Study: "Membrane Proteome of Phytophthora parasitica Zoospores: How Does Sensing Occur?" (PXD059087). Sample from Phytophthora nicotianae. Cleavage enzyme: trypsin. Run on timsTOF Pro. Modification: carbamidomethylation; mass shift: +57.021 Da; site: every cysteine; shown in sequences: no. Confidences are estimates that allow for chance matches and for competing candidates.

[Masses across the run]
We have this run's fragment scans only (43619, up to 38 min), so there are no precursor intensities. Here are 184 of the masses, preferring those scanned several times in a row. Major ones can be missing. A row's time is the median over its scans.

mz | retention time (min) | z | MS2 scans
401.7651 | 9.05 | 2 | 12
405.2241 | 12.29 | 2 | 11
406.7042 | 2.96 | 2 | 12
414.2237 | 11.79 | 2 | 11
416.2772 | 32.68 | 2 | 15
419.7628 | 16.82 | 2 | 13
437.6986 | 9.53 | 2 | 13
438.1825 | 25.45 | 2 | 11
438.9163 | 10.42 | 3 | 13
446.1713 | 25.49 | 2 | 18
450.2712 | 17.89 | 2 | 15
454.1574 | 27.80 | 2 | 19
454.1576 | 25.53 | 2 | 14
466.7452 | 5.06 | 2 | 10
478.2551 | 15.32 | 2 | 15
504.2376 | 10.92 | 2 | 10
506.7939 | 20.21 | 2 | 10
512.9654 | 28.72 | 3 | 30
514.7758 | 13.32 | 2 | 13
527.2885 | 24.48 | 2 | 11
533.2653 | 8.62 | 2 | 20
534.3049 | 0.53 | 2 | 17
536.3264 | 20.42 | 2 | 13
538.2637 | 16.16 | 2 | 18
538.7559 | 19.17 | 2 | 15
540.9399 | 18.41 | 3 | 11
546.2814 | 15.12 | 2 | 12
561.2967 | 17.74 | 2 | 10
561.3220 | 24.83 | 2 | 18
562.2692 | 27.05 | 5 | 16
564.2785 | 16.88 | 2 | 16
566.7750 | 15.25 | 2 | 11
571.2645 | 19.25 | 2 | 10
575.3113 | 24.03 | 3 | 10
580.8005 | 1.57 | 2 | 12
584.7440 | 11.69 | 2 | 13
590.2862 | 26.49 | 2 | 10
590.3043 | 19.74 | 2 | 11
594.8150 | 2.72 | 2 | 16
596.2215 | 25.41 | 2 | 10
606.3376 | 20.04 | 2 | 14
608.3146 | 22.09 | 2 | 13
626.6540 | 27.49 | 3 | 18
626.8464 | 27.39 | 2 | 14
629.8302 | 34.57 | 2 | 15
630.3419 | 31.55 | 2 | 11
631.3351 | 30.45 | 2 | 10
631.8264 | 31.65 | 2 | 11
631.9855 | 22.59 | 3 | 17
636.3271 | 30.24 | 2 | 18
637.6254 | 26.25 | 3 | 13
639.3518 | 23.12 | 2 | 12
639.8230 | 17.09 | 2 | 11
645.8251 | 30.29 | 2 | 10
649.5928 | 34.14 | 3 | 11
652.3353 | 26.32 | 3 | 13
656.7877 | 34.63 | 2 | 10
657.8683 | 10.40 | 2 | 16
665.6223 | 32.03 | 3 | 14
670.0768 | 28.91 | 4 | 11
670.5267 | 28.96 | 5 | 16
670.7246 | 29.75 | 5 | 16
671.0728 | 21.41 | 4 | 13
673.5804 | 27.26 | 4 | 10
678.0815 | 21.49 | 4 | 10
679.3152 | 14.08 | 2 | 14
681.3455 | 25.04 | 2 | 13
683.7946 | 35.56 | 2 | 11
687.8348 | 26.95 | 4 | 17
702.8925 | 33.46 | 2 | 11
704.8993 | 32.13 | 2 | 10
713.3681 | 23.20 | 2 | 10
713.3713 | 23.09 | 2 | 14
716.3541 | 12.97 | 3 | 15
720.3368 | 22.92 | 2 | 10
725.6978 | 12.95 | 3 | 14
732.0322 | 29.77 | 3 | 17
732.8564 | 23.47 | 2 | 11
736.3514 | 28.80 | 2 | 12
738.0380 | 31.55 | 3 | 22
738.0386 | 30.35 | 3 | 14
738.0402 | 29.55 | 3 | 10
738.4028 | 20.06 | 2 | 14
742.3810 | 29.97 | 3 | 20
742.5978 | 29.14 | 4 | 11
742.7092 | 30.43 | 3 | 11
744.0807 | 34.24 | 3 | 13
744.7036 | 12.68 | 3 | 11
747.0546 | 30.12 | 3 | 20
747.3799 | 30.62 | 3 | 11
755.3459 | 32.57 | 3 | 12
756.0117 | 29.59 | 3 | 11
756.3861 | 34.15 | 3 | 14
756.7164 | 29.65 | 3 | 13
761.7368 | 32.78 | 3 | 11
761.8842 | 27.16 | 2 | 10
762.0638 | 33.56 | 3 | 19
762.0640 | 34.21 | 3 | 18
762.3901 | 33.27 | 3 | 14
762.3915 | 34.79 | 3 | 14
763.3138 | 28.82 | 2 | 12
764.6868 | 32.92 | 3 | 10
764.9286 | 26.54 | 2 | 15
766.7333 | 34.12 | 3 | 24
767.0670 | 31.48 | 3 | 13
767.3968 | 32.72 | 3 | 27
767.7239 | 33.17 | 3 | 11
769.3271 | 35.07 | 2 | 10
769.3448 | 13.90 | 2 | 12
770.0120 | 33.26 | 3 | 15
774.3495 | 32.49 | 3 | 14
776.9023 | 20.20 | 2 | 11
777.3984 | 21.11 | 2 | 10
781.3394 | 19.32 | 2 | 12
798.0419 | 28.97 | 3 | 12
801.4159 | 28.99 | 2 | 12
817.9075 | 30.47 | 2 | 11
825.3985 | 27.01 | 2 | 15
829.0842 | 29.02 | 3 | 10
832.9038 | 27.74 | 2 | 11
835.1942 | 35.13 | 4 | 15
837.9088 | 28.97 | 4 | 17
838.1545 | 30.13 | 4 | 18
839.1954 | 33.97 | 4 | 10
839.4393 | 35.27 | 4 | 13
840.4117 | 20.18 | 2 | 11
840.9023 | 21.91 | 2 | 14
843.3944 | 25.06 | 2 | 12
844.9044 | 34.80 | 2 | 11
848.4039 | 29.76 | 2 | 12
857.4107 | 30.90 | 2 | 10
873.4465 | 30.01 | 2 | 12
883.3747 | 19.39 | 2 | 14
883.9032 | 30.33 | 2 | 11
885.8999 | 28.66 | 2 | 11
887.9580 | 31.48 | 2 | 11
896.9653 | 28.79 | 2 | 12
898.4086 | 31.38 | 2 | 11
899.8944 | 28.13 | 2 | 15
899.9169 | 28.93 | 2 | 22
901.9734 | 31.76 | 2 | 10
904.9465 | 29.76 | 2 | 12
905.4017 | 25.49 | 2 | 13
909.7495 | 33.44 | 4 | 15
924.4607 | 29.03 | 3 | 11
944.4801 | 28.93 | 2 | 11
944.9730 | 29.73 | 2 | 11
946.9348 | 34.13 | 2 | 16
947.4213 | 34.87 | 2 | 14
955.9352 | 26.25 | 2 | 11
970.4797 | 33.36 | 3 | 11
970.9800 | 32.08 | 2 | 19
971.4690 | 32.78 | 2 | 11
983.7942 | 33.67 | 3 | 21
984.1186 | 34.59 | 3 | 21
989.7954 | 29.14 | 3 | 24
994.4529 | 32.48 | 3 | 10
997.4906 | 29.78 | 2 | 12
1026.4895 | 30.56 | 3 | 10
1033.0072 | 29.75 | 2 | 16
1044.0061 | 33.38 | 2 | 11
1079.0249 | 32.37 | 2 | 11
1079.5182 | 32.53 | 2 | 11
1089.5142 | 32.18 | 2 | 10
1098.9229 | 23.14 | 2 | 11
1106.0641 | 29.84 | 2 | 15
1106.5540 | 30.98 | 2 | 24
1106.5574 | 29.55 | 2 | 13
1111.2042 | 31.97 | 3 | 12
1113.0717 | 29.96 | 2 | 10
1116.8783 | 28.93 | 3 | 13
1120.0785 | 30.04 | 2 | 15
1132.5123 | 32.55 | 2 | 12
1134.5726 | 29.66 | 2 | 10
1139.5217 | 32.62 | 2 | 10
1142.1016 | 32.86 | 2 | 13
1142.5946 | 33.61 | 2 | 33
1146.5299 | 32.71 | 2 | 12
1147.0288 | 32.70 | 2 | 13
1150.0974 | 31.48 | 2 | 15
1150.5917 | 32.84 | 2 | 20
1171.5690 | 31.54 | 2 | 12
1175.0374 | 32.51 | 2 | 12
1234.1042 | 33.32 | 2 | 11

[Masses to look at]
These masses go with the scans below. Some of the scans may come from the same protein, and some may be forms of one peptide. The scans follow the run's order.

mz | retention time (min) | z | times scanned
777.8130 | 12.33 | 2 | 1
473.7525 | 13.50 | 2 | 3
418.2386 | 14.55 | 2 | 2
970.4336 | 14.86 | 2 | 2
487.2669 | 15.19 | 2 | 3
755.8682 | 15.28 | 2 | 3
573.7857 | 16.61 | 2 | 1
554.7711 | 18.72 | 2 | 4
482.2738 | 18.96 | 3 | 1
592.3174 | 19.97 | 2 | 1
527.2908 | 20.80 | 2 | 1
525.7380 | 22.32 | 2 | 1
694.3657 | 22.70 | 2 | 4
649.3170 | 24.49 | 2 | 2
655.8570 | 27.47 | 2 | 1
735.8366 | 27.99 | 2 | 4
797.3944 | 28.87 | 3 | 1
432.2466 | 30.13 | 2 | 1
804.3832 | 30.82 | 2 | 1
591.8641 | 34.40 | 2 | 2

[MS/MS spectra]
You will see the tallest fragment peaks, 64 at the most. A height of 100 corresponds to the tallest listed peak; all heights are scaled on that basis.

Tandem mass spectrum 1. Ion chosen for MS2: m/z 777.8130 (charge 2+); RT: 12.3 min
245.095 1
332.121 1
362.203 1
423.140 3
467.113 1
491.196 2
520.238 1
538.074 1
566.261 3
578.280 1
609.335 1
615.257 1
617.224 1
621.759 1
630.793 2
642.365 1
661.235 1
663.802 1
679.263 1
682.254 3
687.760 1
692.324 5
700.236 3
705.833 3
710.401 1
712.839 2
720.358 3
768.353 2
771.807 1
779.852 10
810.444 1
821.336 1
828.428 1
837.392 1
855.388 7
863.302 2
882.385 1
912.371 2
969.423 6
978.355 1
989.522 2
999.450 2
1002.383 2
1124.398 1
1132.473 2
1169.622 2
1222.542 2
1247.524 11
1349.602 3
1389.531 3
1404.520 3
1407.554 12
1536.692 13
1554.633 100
Best hit: FCDYNYNSENTK
P(correct): 0.99
Not ruled out: nothing close
Assigned peaks: y3 362.203, b3 423.140, y5 578.280, y10-H2O++ 615.257, y6 692.324, b5 700.236, y7 855.388, b6 863.302, y8 969.423, y9 1132.473, y10 1247.524, y11-H2O 1389.531, y11 1407.554

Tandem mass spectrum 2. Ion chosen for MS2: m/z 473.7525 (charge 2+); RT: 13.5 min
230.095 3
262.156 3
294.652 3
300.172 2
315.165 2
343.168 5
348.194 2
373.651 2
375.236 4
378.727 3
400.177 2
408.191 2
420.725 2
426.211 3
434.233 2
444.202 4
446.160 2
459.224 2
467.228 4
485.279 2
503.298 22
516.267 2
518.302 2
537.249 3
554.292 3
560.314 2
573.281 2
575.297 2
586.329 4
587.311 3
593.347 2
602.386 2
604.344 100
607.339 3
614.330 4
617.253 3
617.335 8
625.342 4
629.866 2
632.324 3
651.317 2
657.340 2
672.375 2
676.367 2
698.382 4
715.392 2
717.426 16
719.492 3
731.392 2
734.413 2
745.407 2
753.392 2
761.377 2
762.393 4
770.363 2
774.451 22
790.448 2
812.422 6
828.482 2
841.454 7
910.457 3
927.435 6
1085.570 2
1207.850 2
Best hit: DGGLTQISR
P(correct): 0.99
Not ruled out: nothing close
Assigned peaks: y2 262.156, a4 315.165, b4 343.168, y3 375.236, y7-H2O++ 378.727, b5 444.202, y4-H2O 485.279, y4 503.298, y5-H2O 586.329, y5-NH3 587.311, y5 604.344, y6 717.426, y7 774.451

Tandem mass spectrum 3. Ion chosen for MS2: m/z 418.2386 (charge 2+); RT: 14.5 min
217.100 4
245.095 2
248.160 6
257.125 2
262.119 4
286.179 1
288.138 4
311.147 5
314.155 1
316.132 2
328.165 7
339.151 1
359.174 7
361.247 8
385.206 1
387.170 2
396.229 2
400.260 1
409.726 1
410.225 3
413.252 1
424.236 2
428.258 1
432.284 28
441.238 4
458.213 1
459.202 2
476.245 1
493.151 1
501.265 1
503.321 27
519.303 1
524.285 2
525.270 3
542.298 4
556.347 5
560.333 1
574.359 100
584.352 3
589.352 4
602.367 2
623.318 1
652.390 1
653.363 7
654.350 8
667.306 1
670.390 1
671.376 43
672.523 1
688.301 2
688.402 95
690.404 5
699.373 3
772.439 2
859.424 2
Best hit: FNAAALTK
P(correct): 0.99
Not ruled out: nothing close
Assigned peaks: b2-NH3 245.095, y2 248.160, int. NAA 257.125, b2 262.119, int. ALT 286.179, b3-NH3 316.132, int. NAAA 328.165, y3 361.247, b4-NH3 387.170, prec-NH3++ 409.726, y4 432.284, y5 503.321, y6-H2O 556.347, y6 574.359, y7-H2O 670.390, y7-NH3 671.376, y7 688.402

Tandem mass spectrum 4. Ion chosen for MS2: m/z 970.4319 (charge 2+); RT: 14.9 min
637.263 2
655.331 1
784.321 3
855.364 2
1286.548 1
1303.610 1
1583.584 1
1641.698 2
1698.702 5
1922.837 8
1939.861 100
Best hit: IQGGGNQSSGQAAFGNMCR
P(correct): 0.90
Not ruled out: nothing close
Assigned peaks: y5 637.263, b7 655.331, y6 784.321, y7 855.364, b14 1303.610, y16 1641.698, y17 1698.702, prec 1939.861

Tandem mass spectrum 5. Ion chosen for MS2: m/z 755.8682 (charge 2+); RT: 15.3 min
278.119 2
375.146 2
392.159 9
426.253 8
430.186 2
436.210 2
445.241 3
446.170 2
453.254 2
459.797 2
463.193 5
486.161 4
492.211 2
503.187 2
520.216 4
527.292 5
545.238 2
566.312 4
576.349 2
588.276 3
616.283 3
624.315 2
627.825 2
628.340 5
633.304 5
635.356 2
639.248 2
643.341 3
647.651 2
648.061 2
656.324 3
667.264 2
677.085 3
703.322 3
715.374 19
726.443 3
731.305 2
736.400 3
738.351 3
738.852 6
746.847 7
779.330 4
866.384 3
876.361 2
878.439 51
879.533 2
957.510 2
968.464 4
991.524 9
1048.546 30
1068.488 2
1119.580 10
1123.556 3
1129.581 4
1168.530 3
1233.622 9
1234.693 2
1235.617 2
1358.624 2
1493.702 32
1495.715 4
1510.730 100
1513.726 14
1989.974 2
Best hit: YNNAGIYSTTPGPR
P(correct): 0.99
Not ruled out: nothing close
Assigned peaks: b2 278.119, b3 392.159, y4 426.253, b4-NH3 446.170, b4 463.193, b5-NH3 503.187, b5 520.216, y5 527.292, b6-NH3 616.283, y6 628.340, b6 633.304, y7 715.374, b7-NH3 779.330, b8-NH3 866.384, y8 878.439, y9 991.524, y10 1048.546, y11 1119.580, y12 1233.622, prec 1510.730

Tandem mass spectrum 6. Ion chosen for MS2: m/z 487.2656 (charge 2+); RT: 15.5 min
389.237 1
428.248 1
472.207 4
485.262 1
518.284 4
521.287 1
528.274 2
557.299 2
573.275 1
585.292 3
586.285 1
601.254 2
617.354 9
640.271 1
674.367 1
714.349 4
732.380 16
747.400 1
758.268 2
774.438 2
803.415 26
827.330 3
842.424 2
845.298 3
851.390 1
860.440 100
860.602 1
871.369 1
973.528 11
Best hit: IGADVEIEK
P(correct): 0.99
Not ruled out: nothing close
Assigned peaks: y3 389.237, y4 518.284, a6 557.299, b6 585.292, y5 617.354, y6 732.380, y7 803.415, y8-H2O 842.424, y8 860.440, prec 973.528

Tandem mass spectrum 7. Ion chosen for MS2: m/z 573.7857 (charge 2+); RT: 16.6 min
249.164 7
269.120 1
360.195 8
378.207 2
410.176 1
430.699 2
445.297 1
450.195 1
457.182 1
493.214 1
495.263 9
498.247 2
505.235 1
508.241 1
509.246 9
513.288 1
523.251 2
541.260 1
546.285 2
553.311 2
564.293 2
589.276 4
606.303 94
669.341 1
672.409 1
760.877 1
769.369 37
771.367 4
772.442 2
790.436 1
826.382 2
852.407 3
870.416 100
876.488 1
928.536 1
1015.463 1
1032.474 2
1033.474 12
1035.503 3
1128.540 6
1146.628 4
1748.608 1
Best hit: LYTYPGNYR
P(correct): 0.99
Not ruled out: nothing close
Assigned peaks: a2 249.164, b3-H2O 360.195, b3 378.207, y8-H2O++ 508.241, y4 509.246, b4-H2O 523.251, b4 541.260, y5-NH3 589.276, y5 606.303, y6 769.369, y7-H2O 852.407, y7 870.416, y8-H2O 1015.463, y8 1033.474

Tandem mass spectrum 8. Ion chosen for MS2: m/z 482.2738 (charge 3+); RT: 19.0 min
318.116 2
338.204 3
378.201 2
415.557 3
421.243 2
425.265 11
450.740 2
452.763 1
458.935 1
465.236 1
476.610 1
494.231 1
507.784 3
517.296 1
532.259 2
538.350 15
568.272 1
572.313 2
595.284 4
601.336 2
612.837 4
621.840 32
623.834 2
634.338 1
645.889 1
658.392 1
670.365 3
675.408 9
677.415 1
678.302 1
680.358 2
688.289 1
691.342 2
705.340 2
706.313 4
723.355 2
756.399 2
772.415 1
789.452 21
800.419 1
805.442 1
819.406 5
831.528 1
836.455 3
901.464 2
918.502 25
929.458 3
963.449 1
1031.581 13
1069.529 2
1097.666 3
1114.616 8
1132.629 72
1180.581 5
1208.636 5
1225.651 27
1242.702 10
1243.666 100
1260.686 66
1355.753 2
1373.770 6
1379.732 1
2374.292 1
Best hit: ALQTLENHLHLR
P(correct): 0.99
Not ruled out: nothing close
Assigned peaks: y5++ 338.204, y3 425.265, y8-NH3++ 507.784, y4 538.350, y10-H2O++ 621.840, y5 675.408, y6 789.452, y7-NH3 901.464, y7 918.502, y8 1031.581, y9-H2O 1114.616, y9 1132.629, y10-NH3 1243.666, y10 1260.686, y11-H2O 1355.753, y11 1373.770

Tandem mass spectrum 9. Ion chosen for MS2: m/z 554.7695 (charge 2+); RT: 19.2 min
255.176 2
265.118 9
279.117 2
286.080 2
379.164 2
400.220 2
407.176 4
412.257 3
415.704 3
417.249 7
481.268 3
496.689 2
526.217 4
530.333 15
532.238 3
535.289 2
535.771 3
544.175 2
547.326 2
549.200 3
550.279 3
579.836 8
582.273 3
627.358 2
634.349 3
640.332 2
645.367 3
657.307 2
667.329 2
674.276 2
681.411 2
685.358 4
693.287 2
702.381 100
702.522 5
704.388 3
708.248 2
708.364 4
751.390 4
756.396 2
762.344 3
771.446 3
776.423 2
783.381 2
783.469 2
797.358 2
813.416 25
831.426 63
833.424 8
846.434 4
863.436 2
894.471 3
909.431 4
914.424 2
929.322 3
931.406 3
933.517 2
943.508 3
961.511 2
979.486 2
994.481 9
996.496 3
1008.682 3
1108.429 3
Best hit: GGYEGDIELR
P(correct): 0.99
Not ruled out: nothing close
Assigned peaks: y3-NH3 400.220, y3 417.249, y4 530.333, y5-H2O 627.358, y5 645.367, b7-H2O 674.276, y6-NH3 685.358, y6 702.381, y7-H2O 813.416, y7 831.426, y8 994.481

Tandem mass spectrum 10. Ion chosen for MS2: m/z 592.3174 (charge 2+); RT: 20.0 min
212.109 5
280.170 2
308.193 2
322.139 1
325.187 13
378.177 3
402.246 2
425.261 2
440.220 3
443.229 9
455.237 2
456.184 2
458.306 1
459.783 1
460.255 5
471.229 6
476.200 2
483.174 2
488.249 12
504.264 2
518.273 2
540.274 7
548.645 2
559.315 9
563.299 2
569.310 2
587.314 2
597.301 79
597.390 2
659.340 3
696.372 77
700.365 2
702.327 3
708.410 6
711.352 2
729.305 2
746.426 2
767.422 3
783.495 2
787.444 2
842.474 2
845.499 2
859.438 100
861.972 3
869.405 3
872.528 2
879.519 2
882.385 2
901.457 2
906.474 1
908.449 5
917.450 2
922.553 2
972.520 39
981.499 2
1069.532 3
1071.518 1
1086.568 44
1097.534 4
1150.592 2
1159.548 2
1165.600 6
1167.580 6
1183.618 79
Best hit: PNLYVGTYTR
P(correct): 0.90
Not ruled out: nothing close
Assigned peaks: int. GTY 322.139, b3 325.187, a4 460.255, b4-NH3 471.229, b4 488.249, y4 540.274, b5-H2O 569.310, b5 587.314, y5 597.301, y6 696.372, y7 859.438, b8 908.449, y8 972.520, y9-NH3 1069.532, y9 1086.568, prec 1183.618

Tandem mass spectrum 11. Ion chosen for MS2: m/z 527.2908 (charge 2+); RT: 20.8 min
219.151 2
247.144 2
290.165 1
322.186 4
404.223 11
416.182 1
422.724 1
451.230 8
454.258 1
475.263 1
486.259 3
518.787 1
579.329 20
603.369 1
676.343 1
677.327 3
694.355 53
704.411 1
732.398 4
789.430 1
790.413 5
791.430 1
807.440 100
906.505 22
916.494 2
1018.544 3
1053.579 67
Best hit: FVLDKEFR
P(correct): 0.99
Not ruled out: nothing close
Assigned peaks: a2 219.151, b2 247.144, y4++ 290.165, y2 322.186, y6++ 404.223, y3 451.230, b4 475.263, int. LDKE 486.259, prec-NH3++ 518.787, y4 579.329, y5-H2O 676.343, y5-NH3 677.327, y5 694.355, b6 732.398, y6-H2O 789.430, y6-NH3 790.413, y6 807.440, y7 906.505, prec 1053.579

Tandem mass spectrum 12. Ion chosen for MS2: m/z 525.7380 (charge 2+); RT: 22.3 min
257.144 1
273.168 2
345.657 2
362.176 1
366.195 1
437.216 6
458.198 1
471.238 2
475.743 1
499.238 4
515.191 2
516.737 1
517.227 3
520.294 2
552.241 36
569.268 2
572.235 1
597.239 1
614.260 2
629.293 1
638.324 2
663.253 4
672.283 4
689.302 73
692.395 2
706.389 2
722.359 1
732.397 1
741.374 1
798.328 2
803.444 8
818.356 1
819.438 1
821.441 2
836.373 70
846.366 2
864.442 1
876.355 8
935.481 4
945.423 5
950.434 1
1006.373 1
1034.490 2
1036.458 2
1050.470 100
Best hit: DVFHDFDR
P(correct): 0.99
Not ruled out: nothing close
Assigned peaks: b3 362.176, y3 437.216, a4 471.238, b4 499.238, int. HDFD 515.191, prec-H2O++ 516.737, prec-NH3++ 517.227, y4 552.241, b5 614.260, y5-NH3 672.283, y5 689.302, y6-H2O 818.356, y6 836.373, b7 876.355, prec 1050.470

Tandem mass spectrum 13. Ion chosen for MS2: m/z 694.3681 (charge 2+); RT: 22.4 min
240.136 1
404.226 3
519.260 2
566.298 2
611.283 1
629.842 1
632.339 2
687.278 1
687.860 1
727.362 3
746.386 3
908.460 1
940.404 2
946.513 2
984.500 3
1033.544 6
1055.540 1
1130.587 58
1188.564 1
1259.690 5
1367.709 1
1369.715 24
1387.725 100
Best hit: EKPSSLNLDAWK
P(correct): 0.99
Not ruled out: nothing close
Assigned peaks: b2-H2O 240.136, y3 404.226, y4 519.260, y11++ 629.842, y5 632.339, y6 746.386, y8 946.513, b9 984.500, y9 1033.544, b10 1055.540, y10 1130.587, prec 1387.725

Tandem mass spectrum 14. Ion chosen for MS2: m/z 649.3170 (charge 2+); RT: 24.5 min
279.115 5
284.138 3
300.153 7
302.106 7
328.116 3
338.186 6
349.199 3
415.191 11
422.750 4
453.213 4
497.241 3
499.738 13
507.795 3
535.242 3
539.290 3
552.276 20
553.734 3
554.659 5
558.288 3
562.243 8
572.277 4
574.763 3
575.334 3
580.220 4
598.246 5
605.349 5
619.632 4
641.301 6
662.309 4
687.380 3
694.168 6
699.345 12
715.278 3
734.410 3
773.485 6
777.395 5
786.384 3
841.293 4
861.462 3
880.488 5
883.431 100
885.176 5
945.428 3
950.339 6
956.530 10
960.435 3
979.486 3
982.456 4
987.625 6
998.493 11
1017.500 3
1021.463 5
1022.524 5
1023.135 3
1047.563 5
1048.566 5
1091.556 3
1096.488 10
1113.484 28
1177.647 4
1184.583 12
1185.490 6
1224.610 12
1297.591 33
Best hit: IADDPSFVDYR
P(correct): 0.90
Not ruled out: nothing close
Assigned peaks: b3 300.153, int. DDP 328.116, y2 338.186, y3 453.213, y8++ 499.738, y4-NH3 535.242, y4 552.276, y5 699.345, y6 786.384, y7 883.431, b9 960.435, y9 1113.484

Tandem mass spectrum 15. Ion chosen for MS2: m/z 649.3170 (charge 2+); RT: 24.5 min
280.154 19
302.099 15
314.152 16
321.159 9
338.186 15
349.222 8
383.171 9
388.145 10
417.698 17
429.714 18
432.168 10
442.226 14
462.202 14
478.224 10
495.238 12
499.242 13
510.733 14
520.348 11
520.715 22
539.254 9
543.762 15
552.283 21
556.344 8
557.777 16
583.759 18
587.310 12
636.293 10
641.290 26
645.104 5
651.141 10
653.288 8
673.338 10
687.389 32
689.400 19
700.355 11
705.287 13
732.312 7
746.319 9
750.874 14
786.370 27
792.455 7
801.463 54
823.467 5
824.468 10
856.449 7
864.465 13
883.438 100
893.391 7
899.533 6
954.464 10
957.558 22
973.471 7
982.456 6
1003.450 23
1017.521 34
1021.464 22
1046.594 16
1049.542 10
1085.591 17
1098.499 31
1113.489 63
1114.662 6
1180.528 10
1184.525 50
The same precursor as scan 14 and at about the same time. The peaks in common include scan 14's y2, y4, y6, y7 and y9.
Best hit: IADDPSFVDYR
P(correct): 0.90
Not ruled out: nothing close
Assigned peaks: int. ADD 302.099, y2-NH3 321.159, y2 338.186, y7++ 442.226, y4 552.283, y10-H2O++ 583.759, y6 786.370, y7 883.438, y9 1113.489, y10 1184.525

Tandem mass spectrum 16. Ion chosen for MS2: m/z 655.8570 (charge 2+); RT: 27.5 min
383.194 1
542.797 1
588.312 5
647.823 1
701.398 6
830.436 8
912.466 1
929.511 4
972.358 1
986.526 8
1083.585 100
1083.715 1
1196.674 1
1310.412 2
Best hit: NIPGVELANVER
P(correct): 0.99
Not ruled out: nothing close
Assigned peaks: int. PGVE 383.194, y5 588.312, y6 701.398, y7 830.436, y8 929.511, y9 986.526, y10 1083.585, y11 1196.674

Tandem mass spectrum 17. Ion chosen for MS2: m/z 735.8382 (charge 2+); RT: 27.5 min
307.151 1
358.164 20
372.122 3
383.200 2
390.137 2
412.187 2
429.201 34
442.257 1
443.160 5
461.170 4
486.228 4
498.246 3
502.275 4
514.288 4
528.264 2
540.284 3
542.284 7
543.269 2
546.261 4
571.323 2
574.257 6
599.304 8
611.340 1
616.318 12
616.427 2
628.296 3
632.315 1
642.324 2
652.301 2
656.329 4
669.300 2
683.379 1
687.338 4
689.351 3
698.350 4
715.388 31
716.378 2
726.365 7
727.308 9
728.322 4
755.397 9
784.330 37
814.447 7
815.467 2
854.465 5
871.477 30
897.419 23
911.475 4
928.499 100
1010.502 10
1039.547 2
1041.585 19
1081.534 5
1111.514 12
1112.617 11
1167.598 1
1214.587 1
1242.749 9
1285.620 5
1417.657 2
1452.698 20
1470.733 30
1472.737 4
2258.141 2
Best hit: EEMALLGGEYACK
P(correct): 0.90
Not ruled out: nothing close
Assigned peaks: b3-H2O 372.122, b3 390.137, b4-H2O 443.160, b4 461.170, a5 546.261, b5 574.257, b6 687.338, y6 727.308, y7 784.330, y8 897.419, y9 1010.502, y10 1081.534
Probably co-isolated: DIEAIGGVVNAQAGR/2 at m/z 735.39, with b3 358.164, b4 429.201, y5 502.275, b5 542.284, b6 599.304, y6 616.318, b7 656.329, y7 715.388, b8 755.397, b9 854.465, y9 871.477, y10 928.499, b11 1039.547, y11 1041.585, y12 1112.617, b12 1167.598

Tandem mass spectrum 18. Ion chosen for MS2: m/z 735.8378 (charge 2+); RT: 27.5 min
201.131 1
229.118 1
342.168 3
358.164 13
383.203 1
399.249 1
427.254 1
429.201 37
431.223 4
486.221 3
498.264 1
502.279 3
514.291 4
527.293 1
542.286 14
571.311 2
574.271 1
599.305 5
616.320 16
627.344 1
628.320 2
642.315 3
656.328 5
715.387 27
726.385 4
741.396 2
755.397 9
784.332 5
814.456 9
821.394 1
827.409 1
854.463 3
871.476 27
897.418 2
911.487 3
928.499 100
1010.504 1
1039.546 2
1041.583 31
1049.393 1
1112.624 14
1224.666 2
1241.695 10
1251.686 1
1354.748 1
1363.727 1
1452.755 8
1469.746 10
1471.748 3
The same precursor as scan 17 and at about the same time. Recurring here: scan 17's y7, y8 and y9.
Best hit: EEMALLGGEYACK
P(correct): 0.90
Not ruled out: nothing close
Assigned peaks: y7 784.332, y8 897.418, y9 1010.504
Probably co-isolated: DIEAIGGVVNAQAGR/2 at m/z 735.39, with b2 229.118, b3 358.164, b4 429.201, b5 542.286, b6 599.305, y6 616.320, b7 656.328, y7 715.387, b8 755.397, y8 814.456, b9 854.463, y9 871.476, y10 928.499, b11 1039.546, y11 1041.583, y12 1112.624, y14 1354.748

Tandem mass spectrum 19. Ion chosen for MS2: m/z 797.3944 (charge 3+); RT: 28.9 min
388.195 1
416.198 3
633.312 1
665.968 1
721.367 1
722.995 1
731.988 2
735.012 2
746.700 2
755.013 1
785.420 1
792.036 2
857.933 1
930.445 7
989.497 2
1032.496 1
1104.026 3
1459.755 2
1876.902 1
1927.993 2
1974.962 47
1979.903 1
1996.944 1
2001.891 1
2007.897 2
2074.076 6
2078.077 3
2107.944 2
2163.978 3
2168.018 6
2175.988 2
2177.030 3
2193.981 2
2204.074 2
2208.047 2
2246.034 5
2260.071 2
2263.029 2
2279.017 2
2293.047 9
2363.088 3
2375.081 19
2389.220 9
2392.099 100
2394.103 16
Best hit: EGQFGGVVIDKDLTPAEEEEVK selected as M+1
P(correct): 0.45
Not ruled out: EGQ[Deamidated]FGGVVIDKDLTPAEEEEVK (confidence 0.10)
A deamidated peptide is hard to tell from a heavier isotope of the unmodified one.
Assigned peaks (top candidate): y5 633.312, b14-H2O++ 721.367, y8 930.445, b14 1459.755, y18 1927.993, b19-H2O 1996.944

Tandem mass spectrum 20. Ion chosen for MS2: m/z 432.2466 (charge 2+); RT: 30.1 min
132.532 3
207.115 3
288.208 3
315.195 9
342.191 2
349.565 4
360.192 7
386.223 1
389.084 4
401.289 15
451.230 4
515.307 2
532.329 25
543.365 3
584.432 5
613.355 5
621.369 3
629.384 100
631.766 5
Best hit: SFPMLIR
P(correct): 0.99
Not ruled out: nothing close
Assigned peaks: a2 207.115, y2 288.208, y5++ 315.195, y3 401.289, y4-NH3 515.307, y4 532.329, y5 629.384

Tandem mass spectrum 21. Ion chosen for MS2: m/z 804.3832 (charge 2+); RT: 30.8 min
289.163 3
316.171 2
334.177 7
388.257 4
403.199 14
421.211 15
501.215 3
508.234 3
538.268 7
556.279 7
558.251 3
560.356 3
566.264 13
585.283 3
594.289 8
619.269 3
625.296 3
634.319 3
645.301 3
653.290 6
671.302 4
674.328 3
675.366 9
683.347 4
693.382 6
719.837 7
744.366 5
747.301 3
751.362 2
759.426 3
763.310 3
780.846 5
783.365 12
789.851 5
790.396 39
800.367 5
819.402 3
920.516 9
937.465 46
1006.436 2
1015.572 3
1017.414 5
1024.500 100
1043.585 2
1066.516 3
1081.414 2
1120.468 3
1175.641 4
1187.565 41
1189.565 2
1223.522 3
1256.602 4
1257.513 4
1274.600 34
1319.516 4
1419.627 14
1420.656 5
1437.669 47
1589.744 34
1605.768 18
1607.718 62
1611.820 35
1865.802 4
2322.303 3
Best hit: GIYSYSFDDATGALK
P(correct): 0.99
Not ruled out: nothing close
Assigned peaks: b3-H2O 316.171, b3 334.177, y4 388.257, b4-H2O 403.199, b4 421.211, b5-H2O 566.264, y11-H2O++ 585.283, y11++ 594.289, b6-H2O 653.290, b6 671.302, y7 675.366, y8 790.396, b7-H2O 800.367, y9 937.465, y10 1024.500, y11 1187.565, y12-H2O 1256.602, y12 1274.600, y13 1437.669

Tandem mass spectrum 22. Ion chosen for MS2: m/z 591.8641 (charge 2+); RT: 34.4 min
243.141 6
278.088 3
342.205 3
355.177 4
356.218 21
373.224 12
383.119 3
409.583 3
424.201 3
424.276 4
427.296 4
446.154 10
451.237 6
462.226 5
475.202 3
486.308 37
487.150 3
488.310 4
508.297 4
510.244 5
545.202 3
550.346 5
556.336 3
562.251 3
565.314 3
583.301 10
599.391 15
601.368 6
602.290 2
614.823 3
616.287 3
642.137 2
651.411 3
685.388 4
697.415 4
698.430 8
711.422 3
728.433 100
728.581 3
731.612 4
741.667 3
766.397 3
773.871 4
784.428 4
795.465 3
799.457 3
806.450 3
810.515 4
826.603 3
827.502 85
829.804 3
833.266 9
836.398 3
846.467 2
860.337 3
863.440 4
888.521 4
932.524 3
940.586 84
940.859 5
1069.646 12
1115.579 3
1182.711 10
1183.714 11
Best hit: LELVEILPTR
P(correct): 0.99
Not ruled out: nothing close
Assigned peaks: int. ELV 342.205, b3 356.218, y3 373.224, y4 486.308, y5 599.391, b6 697.415, y6 728.433, y7 827.502, y8 940.586, prec 1182.711, prec isotope 1183.714

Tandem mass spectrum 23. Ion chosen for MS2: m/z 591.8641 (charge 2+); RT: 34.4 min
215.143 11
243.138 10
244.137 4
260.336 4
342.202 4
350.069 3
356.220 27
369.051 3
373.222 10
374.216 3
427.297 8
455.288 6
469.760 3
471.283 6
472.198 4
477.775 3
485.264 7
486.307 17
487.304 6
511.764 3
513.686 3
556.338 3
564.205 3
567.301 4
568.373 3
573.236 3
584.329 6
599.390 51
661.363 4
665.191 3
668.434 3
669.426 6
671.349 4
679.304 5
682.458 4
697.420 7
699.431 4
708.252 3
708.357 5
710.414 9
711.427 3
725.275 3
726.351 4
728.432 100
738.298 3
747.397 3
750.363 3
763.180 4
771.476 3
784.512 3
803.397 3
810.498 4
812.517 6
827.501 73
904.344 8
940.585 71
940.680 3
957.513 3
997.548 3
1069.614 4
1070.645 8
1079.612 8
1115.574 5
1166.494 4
Same precursor as scan 22 and at about the same time. Shared peaks include that scan's b3, b6, y3, y4, y5, y6, y7 and y8.
Best hit: LELVEILPTR
P(correct): 0.99
Not ruled out: nothing close
Assigned peaks: a2 215.143, b2 243.138, int. ELV 342.202, b3 356.220, y3 373.222, b4 455.288, y4 486.307, a5 556.338, b5 584.329, y5 599.390, b6 697.420, y6-H2O 710.414, y6 728.432, b7 810.498, y7 827.501, y8 940.585, y9 1069.614

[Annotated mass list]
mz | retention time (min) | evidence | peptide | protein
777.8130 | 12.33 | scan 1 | FCDYNYNSENTK | Elongation factor 1-gamma (W2JAA6)
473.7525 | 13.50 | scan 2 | DGGLTQISR | 6-phosphogluconolactonase (W2K2R3)
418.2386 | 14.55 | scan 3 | FNAAALTK | Elongation factor 1-gamma (W2JAA6)
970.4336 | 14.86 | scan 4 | IQGGGNQSSGQAAFGNMCR | 60S ribosomal protein L4-1 (W2ML05)
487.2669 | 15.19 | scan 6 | IGADVEIEK | 60S ribosomal protein L4-1 (W2ML05)
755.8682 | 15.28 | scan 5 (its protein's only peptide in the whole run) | YNNAGIYSTTPGPR | Cyst germination specific acidic repeat protein (A0A0W8C1W0) (rests on one peptide)
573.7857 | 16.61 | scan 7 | LYTYPGNYR | Elongation factor 1-gamma (W2JAA6)
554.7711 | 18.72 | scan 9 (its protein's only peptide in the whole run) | GGYEGDIELR | Uncharacterized protein (W2JRZ4) (rests on one peptide)
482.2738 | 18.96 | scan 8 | ALQTLENHLHLR | Elongation factor 1-gamma (W2JAA6)
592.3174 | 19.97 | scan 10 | PNLYVGTYTR | 6-phosphogluconolactonase (W2K2R3)
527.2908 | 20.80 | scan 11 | FVLDKEFR | Elongation factor 1-gamma (W2JAA6)
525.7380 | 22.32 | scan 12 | DVFHDFDR | EF-hand domain-containing protein (W2HW66)
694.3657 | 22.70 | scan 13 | EKPSSLNLDAWK | Elongation factor 1-gamma (W2JAA6)
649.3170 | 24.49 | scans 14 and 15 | IADDPSFVDYR | EF-hand domain-containing protein (W2HW66)
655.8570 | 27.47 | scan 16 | NIPGVELANVER | 60S ribosomal protein L4-1 (W2ML05)
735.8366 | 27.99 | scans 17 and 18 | EEMALLGGEYACK | EF-hand domain-containing protein (W2HW66)
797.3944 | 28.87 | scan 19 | EGQFGGVVIDKDLTPAEEEEVK selected as M+1 (only a guess) | EF-hand domain-containing protein (W2HW66), if the peptide is right
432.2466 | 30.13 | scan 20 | SFPMLIR | EF-hand domain-containing protein (W2HW66)
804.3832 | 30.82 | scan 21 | GIYSYSFDDATGALK | 6-phosphogluconolactonase (W2K2R3)
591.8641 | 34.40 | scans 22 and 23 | LELVEILPTR | 6-phosphogluconolactonase (W2K2R3)

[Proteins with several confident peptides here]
- Scans 1, 3, 7, 8, 11 and 13: 6 peptides of Elongation factor 1-gamma (L916_06090, W2JAA6). These scans cover residues 5-13, 121-128, 136-147, 172-179, 256-267 and 296-307 of its 406 residues.
- Scans 2, 10, 21, 22 and 23: 4 peptides of 6-phosphogluconolactonase (L914_20431, W2K2R3). These scans cover residues 22-31, 42-56, 107-115 and 316-325 of its 380 residues.
- Scans 4, 6 and 16: 3 peptides of 60S ribosomal protein L4-1 (AM587_10014939, W2ML05). These scans cover residues 84-102, 179-187 and 228-239 of its 387 residues.
- Scans 12, 14, 15, 17, 18 and 20: 4 peptides of EF-hand domain-containing protein (L916_20745, W2HW66). These scans cover residues 86-96, 164-171, 504-510 and 557-569 of its 959 residues. Scan 19 may belong here too.